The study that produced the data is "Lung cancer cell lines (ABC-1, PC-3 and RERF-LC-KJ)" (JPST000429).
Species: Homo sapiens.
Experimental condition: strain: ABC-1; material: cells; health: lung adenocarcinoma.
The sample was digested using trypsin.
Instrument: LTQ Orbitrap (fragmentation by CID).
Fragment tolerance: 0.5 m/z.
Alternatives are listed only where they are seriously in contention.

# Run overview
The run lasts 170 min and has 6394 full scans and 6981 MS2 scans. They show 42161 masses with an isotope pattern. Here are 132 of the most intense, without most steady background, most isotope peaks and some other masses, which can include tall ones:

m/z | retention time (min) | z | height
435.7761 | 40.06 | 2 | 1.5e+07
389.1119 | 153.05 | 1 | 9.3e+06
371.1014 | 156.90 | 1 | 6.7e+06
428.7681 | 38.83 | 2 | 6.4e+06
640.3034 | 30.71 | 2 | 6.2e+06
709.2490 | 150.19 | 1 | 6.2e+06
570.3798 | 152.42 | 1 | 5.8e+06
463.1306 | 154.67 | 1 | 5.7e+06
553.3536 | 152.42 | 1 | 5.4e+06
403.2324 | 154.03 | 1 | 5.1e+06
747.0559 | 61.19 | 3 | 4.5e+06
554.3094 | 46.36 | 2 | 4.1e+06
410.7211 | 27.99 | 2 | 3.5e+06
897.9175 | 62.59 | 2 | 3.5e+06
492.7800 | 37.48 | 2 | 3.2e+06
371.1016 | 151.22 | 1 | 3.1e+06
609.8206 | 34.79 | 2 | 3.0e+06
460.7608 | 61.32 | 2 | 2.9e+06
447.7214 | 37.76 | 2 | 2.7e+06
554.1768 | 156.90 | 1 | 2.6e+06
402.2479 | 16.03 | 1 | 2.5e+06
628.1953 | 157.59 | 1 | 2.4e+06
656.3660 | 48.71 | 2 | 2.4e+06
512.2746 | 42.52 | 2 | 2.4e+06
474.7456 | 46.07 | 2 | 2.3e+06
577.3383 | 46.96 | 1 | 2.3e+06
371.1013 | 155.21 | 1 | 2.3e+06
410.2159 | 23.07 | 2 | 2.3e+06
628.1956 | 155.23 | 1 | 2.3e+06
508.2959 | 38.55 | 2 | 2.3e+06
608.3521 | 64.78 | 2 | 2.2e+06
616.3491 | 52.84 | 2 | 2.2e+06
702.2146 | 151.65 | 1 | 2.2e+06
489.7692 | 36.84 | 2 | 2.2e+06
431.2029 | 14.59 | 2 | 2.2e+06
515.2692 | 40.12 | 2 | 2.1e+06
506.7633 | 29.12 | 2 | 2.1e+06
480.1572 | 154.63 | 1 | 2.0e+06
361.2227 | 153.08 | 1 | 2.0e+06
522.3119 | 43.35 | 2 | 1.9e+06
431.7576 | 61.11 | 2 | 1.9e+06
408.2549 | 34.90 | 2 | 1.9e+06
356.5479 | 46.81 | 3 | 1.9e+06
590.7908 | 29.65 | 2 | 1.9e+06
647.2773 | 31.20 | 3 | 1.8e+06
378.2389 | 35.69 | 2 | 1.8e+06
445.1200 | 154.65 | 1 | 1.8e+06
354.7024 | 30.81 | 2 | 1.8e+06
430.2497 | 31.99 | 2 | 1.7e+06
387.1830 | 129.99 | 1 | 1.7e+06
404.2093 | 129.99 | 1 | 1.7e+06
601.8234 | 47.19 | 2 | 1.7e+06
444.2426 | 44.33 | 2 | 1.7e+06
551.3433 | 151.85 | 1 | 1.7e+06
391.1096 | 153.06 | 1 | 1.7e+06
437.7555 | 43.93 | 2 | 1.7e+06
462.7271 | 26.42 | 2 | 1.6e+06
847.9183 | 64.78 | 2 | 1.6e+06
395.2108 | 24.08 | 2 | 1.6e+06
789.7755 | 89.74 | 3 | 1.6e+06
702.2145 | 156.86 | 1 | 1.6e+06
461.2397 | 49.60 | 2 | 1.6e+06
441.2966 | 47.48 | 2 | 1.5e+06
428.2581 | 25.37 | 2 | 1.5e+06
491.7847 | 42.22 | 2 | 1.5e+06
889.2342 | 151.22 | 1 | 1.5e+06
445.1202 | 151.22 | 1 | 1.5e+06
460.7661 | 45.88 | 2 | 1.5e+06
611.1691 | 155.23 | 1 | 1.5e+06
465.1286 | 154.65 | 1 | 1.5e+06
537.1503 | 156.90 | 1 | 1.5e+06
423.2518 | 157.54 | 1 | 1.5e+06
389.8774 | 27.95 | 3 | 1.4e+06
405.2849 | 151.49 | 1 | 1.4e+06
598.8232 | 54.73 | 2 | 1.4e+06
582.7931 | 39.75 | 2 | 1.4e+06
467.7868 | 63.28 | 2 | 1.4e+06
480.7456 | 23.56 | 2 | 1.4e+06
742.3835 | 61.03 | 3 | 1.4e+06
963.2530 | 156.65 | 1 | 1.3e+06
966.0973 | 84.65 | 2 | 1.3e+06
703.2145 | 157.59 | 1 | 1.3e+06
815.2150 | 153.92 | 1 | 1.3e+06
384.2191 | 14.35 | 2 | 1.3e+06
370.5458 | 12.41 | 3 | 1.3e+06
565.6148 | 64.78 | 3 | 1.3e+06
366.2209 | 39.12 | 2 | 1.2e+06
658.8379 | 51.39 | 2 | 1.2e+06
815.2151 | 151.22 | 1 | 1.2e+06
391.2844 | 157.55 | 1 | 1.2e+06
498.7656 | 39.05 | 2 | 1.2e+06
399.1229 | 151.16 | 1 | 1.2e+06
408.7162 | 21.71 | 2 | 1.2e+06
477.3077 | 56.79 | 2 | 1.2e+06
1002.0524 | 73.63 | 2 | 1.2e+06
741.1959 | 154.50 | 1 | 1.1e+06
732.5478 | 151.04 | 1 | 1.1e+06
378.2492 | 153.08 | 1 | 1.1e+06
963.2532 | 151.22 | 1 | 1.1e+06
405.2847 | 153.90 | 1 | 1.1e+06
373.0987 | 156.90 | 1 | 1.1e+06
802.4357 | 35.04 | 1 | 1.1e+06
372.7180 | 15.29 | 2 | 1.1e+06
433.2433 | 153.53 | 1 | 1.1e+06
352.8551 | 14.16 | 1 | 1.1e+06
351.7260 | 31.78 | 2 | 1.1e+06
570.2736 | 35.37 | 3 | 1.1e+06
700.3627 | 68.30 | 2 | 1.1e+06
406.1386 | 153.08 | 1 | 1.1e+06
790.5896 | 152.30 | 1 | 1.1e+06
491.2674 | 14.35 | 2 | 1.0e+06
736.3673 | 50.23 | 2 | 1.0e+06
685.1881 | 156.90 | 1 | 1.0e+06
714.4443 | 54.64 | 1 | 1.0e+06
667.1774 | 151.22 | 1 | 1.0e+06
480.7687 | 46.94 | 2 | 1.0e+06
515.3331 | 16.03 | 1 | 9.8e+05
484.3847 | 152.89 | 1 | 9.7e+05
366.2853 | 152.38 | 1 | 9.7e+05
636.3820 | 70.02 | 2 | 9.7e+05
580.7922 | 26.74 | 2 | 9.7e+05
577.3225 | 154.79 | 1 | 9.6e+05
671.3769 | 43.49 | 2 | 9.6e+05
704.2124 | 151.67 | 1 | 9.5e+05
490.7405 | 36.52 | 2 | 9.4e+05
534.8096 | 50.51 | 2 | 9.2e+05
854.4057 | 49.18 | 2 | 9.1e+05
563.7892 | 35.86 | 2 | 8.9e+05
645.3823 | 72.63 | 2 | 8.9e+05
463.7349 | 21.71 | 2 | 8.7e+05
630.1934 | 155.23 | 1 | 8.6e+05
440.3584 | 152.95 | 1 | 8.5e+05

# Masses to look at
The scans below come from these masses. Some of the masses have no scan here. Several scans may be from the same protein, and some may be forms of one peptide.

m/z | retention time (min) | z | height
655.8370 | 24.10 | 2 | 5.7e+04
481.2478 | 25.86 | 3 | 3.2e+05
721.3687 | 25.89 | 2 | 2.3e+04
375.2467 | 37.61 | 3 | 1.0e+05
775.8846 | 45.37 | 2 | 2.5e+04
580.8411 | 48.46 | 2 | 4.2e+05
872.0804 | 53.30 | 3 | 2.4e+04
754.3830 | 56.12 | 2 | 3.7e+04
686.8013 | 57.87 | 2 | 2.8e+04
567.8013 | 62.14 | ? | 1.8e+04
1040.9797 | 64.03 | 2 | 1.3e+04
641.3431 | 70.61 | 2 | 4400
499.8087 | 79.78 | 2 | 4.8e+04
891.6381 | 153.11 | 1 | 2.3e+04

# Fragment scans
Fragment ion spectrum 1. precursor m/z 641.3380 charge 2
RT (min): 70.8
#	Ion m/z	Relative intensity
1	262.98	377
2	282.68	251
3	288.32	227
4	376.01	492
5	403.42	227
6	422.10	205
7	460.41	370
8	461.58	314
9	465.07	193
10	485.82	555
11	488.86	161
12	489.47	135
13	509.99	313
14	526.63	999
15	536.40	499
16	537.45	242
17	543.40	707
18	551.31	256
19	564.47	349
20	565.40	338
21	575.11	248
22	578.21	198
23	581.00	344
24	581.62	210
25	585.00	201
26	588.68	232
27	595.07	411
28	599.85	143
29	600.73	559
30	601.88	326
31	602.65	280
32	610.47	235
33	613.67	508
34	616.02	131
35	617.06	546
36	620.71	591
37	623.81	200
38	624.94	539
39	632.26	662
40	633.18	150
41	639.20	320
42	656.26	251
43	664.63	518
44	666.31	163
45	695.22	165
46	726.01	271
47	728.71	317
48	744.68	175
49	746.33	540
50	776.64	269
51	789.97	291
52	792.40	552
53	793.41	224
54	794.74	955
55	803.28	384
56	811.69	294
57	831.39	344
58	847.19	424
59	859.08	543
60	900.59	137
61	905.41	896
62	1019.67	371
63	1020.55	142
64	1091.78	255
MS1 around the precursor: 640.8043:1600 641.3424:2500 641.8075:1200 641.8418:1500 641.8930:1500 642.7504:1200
What each peak is: y2 288.32 | y4 536.40 | y6 792.40 | y7 905.41 | y8^2+ 509.99 | b2 262.98 | b3 376.01 | y6 isotope 793.41
Putative peptide: DFLLQQTM(+15.99)LR as its M+1 isotope - 0.90
Protein: Lactoylglutathione lyase (GLO1, Q04760)

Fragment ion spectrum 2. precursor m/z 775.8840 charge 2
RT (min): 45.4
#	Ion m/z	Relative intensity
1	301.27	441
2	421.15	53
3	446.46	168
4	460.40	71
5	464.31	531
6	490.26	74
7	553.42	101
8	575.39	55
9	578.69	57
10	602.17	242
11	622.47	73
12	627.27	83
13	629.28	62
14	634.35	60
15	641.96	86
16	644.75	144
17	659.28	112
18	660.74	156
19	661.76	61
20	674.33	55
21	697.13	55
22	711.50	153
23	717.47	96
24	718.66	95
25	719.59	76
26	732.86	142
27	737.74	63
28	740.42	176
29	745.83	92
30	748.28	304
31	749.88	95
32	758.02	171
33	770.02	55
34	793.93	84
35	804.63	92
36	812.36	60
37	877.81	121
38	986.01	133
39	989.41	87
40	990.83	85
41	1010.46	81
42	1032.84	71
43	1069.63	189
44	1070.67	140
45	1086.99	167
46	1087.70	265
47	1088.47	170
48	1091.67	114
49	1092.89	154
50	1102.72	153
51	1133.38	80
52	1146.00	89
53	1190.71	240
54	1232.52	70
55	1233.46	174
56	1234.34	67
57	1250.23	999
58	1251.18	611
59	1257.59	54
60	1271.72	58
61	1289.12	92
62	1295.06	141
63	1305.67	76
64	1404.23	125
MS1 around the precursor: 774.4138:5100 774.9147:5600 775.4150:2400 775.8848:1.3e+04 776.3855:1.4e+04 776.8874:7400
What each peak is: y3 301.27 | y4 464.31 | y7 748.28 | y9 990.83 | y10 1091.67 | y11 1190.71 | y12 1305.67 | b4 460.40 | b10 1087.70 | b10-H2O 1069.63 | b11-H2O 1232.52 | b11-NH3 1233.46 | b10-H2O isotope 1070.67 | b11-NH3 isotope 1234.34
Putative peptide: C[+71.0371]ADVTLEGQVYPGK - 0.90
Protein: LRP chaperone MESD (MESD, Q14696)

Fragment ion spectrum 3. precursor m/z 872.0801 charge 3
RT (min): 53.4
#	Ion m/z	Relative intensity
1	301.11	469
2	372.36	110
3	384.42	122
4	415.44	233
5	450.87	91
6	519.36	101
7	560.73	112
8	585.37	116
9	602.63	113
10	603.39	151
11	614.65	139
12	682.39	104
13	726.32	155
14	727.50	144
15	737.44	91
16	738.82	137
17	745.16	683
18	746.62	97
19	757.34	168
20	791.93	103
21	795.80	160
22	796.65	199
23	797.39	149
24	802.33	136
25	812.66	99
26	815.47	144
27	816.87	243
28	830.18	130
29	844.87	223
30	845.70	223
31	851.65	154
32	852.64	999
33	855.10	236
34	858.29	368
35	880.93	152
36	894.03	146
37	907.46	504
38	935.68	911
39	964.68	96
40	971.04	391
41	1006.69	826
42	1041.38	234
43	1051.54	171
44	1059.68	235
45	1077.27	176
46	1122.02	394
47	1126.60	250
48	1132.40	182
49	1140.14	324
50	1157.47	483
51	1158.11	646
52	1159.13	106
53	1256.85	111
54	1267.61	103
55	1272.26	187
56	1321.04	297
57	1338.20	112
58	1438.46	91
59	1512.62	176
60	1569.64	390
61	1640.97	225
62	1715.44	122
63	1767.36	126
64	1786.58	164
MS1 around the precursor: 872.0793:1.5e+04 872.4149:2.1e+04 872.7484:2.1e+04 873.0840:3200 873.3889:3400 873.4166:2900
What each peak is: y3 301.11 | y4 372.36 | y8^2+ 415.44 | y9^2+ 450.87 | y19^2+ 935.68 | y20^2+ 971.04 | y21^2+ 1006.69 | b6 603.39 | b9 802.33 | b14 1267.61 | b23^2+ 1122.02 | b24^2+ 1157.47 | b6-H2O 585.37 | b8 or y15^2+ 745.16 | y17^2+ or b18^2+ 858.29
Putative peptide: TEDSGLAAGPPEAAGENFAPC[+71.0371]SVAPGK - 0.90
Protein: FLYWCH family member 2 (FLYWCH2, Q96CP2)

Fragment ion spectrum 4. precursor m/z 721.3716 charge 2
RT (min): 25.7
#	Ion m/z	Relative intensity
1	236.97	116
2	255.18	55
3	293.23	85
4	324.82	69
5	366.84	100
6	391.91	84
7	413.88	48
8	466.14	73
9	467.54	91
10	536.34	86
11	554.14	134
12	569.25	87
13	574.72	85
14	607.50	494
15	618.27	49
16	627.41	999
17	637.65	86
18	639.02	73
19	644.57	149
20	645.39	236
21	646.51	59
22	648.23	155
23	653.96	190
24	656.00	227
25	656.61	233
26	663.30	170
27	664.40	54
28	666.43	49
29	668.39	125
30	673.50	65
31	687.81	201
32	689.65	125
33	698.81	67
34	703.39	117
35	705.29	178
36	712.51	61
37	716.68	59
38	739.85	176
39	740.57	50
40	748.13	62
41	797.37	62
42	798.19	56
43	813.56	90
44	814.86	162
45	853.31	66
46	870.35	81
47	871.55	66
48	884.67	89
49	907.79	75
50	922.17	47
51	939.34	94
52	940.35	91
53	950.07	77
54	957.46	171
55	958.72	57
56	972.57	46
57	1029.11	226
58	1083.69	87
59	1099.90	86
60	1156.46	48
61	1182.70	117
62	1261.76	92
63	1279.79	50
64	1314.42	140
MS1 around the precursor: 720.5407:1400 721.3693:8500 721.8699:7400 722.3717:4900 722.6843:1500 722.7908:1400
What each peak is: y5 627.41 | y7 813.56 | y8 870.35 | y9 957.46 | y12 1156.46 | y14^2+ 656.00 | b13 1182.70 | y8-NH3 853.31 | b7-H2O 554.14 | b9-H2O 668.39 | b10-H2O 797.37 | p-H2O^2+ 712.51
Putative peptide: MGPGAASGGERPNLK - 0.98
Protein: Ras-related protein Rab-1B (RAB1B, Q9H0U4) (or a close relative)

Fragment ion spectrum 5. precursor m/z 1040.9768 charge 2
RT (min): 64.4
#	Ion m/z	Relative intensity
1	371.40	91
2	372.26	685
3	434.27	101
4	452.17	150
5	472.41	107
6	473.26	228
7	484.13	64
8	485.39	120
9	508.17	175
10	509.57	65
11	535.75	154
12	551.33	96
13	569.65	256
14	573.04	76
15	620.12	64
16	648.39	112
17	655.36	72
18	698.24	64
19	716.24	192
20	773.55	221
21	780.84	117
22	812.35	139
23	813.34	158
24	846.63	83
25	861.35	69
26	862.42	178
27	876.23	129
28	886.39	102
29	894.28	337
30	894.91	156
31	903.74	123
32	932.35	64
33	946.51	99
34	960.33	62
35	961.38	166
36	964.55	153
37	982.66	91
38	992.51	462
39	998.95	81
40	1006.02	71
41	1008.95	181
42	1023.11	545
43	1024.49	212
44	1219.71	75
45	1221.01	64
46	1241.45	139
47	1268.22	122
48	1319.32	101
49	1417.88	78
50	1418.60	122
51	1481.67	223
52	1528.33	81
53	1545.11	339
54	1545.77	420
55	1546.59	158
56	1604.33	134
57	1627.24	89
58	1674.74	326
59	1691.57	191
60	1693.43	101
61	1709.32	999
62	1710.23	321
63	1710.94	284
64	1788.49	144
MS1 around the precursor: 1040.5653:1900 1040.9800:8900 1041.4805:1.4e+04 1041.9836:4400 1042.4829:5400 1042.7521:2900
What each peak is: y3 372.26 | y4 485.39 | y6 716.24 | y8 992.51 | y13 1545.77 | y13^2+ 773.55 | y15^2+ 894.91 | b7 861.35 | b8 960.33 | y6-H2O 698.24 | b14-H2O 1691.57 | a4 508.17 | a8 932.35 | y13 isotope 1546.59
Putative peptide: YEGWPEVVEM[+15.9949]EGC[+71.0371]IPQK - 0.90
Protein: Protein FAM3C (FAM3C, Q92520)

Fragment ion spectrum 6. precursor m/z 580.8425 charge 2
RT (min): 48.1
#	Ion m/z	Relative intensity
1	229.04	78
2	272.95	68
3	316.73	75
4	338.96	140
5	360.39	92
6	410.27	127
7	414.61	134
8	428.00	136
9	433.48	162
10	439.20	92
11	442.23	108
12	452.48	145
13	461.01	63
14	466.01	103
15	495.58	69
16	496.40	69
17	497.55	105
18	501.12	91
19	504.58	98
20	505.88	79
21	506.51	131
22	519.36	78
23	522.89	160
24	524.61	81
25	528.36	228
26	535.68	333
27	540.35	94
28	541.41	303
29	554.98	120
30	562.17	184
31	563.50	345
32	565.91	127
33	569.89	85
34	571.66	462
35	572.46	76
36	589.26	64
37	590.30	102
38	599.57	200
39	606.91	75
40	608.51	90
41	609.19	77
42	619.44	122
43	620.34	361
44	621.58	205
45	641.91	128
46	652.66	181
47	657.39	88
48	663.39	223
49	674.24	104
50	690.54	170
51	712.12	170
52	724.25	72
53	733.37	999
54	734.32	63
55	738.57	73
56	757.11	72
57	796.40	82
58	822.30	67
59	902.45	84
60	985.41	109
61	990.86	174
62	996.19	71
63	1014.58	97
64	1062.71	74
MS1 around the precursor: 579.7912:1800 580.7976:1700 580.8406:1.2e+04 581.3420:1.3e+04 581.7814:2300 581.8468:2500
What each peak is: y4 428.00 | y5 541.41 | y8 796.40 | b4 466.01 | b6 620.34 | b7 733.37 | b10 1014.58 | y4-H2O 410.27 | p-H2O^2+ 571.66 | b7 isotope 734.32
Putative peptide: (+42.01)-KPPTGPLPPSK - 0.40; or K(+42.01)PPTGPLPPSK - 0.20; or VAASVLNPYVK - 0.15; or other - 0.25
Protein: Protein PRRC2A (PRRC2A, P48634), if the peptide is right

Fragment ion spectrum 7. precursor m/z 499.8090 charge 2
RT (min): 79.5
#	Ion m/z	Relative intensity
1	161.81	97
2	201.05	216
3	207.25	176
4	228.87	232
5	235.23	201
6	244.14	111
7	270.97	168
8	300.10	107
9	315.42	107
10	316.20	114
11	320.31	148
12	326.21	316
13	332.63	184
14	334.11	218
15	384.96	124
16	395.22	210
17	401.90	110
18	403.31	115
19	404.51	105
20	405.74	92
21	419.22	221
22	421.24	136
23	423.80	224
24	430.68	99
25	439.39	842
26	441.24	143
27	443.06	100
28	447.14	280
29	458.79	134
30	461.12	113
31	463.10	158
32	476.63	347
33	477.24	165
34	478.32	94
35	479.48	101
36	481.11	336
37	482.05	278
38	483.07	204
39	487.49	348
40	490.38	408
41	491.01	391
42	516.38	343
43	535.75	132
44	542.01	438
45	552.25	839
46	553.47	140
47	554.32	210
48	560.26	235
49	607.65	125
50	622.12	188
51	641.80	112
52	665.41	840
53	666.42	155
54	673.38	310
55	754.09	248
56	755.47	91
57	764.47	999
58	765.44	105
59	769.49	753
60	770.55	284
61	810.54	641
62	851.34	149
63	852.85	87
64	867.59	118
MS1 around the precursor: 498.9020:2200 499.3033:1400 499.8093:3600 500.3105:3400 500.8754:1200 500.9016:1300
What each peak is: y3 326.21 | y4 439.39 | y5 552.25 | y6 665.41 | y7 764.47 | y8 851.34 | b2 235.23 | b3 334.11 | b4 447.14 | b5 560.26 | b6 673.38 | b7 810.54 | b8 867.59 | b3-H2O 316.20 | p-H2O^2+ 490.38 | y6 isotope 666.42 | y7 isotope 765.44
Putative peptide: FSVLLLHGI - 0.99
Protein: Putative protein-lysine deacylase ABHD14B (ABHD14B, Q96IU4)

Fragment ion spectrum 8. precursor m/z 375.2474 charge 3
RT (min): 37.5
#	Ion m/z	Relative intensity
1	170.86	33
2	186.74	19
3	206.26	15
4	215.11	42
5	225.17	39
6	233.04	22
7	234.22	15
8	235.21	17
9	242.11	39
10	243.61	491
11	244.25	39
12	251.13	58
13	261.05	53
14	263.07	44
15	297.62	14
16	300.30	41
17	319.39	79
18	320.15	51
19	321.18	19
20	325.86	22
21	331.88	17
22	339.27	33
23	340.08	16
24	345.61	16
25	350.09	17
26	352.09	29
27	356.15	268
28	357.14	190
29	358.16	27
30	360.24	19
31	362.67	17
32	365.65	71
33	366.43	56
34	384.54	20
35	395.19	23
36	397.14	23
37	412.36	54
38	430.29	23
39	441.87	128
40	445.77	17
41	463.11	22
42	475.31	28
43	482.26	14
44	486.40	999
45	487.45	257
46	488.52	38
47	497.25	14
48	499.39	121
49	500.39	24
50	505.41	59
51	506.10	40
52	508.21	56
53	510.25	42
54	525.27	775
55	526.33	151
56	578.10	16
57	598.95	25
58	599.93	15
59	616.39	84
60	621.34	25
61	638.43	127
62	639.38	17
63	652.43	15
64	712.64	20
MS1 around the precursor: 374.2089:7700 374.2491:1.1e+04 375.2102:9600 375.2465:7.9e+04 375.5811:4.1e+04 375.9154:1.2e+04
What each peak is: y5 486.40 | y5^2+ 243.61 | y6^2+ 300.30 | b4 412.36 | b5 525.27 | b6 638.43 | y5 isotope 487.45 | b5 isotope 526.33 | b6 isotope 639.38
Putative peptide: KAVILIGGPQK - 0.95
Protein: Mannose-1-phosphate guanylyltransferase regulatory subunit alpha (GMPPA, Q96IJ6)

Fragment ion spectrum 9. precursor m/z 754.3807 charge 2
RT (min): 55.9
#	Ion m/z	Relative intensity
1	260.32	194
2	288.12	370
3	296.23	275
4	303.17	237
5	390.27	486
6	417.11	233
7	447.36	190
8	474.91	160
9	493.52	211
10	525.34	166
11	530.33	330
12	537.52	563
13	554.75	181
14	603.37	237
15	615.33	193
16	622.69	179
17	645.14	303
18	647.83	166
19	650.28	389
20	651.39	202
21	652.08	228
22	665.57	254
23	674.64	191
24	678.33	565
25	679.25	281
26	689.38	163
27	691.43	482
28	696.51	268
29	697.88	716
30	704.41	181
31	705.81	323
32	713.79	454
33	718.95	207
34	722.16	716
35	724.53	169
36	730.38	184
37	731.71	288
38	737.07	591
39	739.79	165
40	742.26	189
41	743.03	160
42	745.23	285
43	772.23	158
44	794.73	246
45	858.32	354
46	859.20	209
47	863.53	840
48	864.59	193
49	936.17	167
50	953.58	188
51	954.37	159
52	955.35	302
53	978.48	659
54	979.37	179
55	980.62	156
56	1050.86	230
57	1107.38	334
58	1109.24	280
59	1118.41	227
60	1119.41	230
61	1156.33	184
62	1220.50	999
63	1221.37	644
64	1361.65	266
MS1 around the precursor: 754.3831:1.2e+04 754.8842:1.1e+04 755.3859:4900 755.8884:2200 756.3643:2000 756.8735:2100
What each peak is: y3 303.17 | y4 390.27 | y5 537.52 | y6 650.28 | y8 863.53 | y9 978.48 | y10 1107.38 | y11 1220.50 | y12^2+ 697.88 | b2 288.12 | b4 530.33 | b5 645.14 | b7 858.32 | b9 1118.41 | b12 1361.65 | b6-NH3 742.26 | b8-H2O 953.58 | a2 260.32 | p-H2O^2+ 745.23 | y6 isotope 651.39 | b7 isotope 859.20 | y8 isotope 864.59 | y9 isotope 979.37 | y11 isotope 1221.37
Putative peptide: IC[+71.0371]LEDNVLM[+15.9949]SGVK - 0.90
Protein: Protein FAM3C (FAM3C, Q92520)

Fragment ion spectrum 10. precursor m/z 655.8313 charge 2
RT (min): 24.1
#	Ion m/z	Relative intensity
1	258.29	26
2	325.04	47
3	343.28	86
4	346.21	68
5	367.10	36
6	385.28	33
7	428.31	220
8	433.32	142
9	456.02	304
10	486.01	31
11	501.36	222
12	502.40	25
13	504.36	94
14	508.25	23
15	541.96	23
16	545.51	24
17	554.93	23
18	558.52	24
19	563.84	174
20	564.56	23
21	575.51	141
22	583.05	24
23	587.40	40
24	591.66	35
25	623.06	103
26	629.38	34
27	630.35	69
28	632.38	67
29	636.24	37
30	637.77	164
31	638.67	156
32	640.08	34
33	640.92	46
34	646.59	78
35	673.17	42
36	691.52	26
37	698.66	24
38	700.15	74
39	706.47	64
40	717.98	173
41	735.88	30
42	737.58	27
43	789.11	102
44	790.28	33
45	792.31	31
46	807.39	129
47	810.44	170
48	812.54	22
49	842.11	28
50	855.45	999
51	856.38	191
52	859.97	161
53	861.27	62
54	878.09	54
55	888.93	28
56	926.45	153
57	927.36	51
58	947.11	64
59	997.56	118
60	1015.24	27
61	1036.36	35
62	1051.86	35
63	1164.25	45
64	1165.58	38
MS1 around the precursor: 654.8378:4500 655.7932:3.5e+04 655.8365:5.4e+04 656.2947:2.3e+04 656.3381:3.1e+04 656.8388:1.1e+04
What each peak is: y4 501.36 | y5 630.35 | y7 855.45 | y8 926.45 | y9 997.56 | y10^2+ 563.84 | b4 385.28 | b8 810.44 | a5 or y7^2+ 428.31 | y4 isotope 502.40 | y7 isotope 856.38 | y8 isotope 927.36
Putative peptide: AIEAAPQEPEQK - 0.90
Protein: FLYWCH family member 2 (FLYWCH2, Q96CP2)

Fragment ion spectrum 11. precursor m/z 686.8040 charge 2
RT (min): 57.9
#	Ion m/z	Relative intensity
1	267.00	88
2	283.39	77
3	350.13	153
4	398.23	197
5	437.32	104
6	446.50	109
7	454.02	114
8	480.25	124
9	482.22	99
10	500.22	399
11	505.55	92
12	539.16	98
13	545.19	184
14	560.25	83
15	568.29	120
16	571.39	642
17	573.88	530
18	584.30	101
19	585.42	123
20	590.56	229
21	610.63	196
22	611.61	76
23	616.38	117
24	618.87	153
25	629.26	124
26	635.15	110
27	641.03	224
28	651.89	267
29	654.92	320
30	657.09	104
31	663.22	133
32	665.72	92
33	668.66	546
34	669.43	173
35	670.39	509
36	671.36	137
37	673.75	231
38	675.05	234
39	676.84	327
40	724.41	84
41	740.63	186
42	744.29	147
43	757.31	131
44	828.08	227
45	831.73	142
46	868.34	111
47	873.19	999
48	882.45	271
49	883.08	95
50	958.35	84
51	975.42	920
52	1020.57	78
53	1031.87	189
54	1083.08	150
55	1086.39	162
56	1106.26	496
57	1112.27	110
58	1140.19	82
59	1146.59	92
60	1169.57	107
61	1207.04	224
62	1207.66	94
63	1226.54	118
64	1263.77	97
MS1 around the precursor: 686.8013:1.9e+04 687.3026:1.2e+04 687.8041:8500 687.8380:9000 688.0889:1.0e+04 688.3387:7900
What each peak is: y2 267.00 | y3 398.23 | y4 545.19 | y5 616.38 | y6 744.29 | y7 873.19 | y9 1086.39 | b5 500.22 | b6 629.26 | b7 757.31 | b9 975.42 | b10 1106.26 | b11 1207.66 | b5-H2O 482.22 | b9-NH3 958.35
Putative peptide: NATNVEQAFMTM(+15.99) - 0.98
Protein: Ras-related protein Rab-1B (RAB1B, Q9H0U4) (or a close relative)

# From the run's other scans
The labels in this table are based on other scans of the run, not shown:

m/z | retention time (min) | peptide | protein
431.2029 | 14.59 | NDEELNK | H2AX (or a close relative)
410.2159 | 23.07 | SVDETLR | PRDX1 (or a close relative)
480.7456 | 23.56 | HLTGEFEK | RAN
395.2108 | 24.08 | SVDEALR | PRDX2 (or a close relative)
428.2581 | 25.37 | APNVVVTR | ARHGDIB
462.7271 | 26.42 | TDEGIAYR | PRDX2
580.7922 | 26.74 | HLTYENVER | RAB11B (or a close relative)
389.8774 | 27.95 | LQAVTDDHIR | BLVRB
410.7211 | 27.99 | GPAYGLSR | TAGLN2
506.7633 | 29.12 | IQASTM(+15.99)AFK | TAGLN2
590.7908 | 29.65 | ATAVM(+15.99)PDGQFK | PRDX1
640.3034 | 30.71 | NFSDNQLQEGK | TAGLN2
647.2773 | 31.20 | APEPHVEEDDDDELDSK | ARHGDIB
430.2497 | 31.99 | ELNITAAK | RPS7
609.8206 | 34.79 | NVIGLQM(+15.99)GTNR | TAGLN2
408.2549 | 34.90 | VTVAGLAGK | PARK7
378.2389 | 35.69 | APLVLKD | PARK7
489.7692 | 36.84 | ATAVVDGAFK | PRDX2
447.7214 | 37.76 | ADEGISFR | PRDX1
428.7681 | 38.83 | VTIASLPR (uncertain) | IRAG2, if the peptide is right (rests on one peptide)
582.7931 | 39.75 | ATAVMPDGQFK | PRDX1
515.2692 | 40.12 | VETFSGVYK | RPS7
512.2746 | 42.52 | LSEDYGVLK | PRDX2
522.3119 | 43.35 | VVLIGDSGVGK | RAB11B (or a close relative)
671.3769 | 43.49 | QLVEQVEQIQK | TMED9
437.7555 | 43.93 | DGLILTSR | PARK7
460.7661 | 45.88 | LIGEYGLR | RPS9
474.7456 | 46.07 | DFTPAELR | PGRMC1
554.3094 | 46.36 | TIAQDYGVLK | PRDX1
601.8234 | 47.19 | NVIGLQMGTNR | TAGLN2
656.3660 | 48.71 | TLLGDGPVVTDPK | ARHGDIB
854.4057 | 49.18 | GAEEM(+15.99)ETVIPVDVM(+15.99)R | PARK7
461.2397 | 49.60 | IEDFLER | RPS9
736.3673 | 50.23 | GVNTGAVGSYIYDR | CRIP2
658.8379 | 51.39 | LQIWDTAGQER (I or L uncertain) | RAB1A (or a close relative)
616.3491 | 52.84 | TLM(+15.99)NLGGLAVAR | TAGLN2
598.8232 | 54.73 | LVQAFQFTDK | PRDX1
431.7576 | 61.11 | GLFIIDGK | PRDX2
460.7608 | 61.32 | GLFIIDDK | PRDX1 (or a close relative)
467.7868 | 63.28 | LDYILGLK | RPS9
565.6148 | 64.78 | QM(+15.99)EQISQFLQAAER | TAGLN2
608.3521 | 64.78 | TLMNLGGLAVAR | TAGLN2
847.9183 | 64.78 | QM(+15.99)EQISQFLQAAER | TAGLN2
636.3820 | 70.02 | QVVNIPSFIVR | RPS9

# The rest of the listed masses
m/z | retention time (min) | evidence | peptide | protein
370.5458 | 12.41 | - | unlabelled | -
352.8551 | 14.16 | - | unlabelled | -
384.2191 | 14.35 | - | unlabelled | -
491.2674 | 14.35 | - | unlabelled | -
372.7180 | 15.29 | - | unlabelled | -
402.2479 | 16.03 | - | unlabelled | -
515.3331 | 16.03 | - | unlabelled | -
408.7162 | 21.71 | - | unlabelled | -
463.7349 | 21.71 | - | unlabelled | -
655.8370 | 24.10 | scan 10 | AIEAAPQEPEQK | FLYWCH2
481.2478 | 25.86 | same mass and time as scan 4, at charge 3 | MGPGAASGGERPNLK | RAB1B (or a close relative)
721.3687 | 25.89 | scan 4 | MGPGAASGGERPNLK | RAB1B (or a close relative)
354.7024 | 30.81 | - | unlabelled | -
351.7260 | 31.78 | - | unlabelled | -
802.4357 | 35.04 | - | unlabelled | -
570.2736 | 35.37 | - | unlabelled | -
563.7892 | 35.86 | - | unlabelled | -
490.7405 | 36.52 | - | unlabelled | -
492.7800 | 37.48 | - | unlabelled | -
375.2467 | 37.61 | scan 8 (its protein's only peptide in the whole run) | KAVILIGGPQK | GMPPA (rests on one peptide)
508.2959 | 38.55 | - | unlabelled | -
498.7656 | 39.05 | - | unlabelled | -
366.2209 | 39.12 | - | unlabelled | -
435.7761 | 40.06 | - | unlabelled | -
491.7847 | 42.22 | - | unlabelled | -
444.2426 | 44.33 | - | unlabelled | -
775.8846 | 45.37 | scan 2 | C[+71.0371]ADVTLEGQVYPGK | MESD
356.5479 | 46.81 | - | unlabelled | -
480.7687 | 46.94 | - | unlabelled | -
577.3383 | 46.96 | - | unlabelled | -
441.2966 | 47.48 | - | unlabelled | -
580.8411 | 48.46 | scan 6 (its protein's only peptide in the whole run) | (+42.01)-KPPTGPLPPSK (only a guess) | PRRC2A, if the peptide is right (rests on one peptide)
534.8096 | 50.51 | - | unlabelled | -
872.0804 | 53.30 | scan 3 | TEDSGLAAGPPEAAGENFAPC[+71.0371]SVAPGK | FLYWCH2
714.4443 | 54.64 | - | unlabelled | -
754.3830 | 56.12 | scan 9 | IC[+71.0371]LEDNVLM[+15.9949]SGVK | FAM3C
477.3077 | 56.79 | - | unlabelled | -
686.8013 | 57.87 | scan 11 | NATNVEQAFMTM(+15.99) | RAB1B (or a close relative)
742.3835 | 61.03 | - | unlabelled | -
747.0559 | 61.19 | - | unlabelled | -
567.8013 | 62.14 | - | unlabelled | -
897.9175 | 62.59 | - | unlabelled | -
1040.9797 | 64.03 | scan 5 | YEGWPEVVEM[+15.9949]EGC[+71.0371]IPQK | FAM3C
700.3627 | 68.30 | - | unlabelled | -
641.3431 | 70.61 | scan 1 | DFLLQQTM(+15.99)LR as its M+1 isotope | GLO1
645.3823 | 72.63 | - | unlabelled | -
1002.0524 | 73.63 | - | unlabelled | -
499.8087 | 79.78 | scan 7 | FSVLLLHGI | ABHD14B
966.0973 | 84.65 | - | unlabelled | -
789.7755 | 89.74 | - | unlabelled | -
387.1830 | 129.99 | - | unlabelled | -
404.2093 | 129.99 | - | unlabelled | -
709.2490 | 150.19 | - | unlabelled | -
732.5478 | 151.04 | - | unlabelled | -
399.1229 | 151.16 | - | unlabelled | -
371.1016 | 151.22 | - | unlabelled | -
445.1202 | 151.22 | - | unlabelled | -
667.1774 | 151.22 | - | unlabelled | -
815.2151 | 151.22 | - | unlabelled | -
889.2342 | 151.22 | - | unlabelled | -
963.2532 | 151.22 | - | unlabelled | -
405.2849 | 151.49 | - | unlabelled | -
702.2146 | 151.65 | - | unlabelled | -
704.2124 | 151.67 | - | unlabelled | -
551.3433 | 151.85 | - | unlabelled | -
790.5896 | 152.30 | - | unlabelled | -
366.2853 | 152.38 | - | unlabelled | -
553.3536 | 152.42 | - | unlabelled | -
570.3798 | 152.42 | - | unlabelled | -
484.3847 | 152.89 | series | likely a PEG-type polymer or detergent, in a series with steps of C2H4O | -
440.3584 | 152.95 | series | likely a PEG-type polymer or detergent, in a series with steps of C2H4O | -
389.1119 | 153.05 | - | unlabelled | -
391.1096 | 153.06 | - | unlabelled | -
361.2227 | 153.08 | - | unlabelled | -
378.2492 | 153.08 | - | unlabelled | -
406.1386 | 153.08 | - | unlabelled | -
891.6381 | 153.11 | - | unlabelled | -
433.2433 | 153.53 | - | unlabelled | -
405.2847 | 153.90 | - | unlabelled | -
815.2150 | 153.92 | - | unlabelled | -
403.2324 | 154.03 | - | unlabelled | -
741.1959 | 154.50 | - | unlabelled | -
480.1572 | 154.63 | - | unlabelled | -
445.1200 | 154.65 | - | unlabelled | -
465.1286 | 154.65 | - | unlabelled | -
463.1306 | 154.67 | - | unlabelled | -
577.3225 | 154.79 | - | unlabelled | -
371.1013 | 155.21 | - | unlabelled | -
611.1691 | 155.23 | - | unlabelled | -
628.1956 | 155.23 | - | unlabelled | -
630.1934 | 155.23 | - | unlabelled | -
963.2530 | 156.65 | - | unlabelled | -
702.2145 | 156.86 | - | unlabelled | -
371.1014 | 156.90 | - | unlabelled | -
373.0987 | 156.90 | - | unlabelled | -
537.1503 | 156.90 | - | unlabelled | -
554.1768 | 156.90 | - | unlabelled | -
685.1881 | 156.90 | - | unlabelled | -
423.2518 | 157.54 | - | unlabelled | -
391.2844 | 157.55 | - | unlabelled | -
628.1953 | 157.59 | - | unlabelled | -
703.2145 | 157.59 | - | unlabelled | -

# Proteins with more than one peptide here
- Scans 3 and 10: 2 peptides of FLYWCH family member 2 (FLYWCH2, Q96CP2). These scans cover residues 90-101 and 112-138 of its 140 residues.
- Scans 4 and 11: 2 peptides of Ras-related protein Rab-1B (RAB1B, Q9H0U4). These scans cover residues 154-165 and 173-187 of its 201 residues. Each could also come from a close relative.
- Scans 5 and 9: 2 peptides of Protein FAM3C (FAM3C, Q92520). These scans cover residues 85-97 and 209-225 of its 227 residues.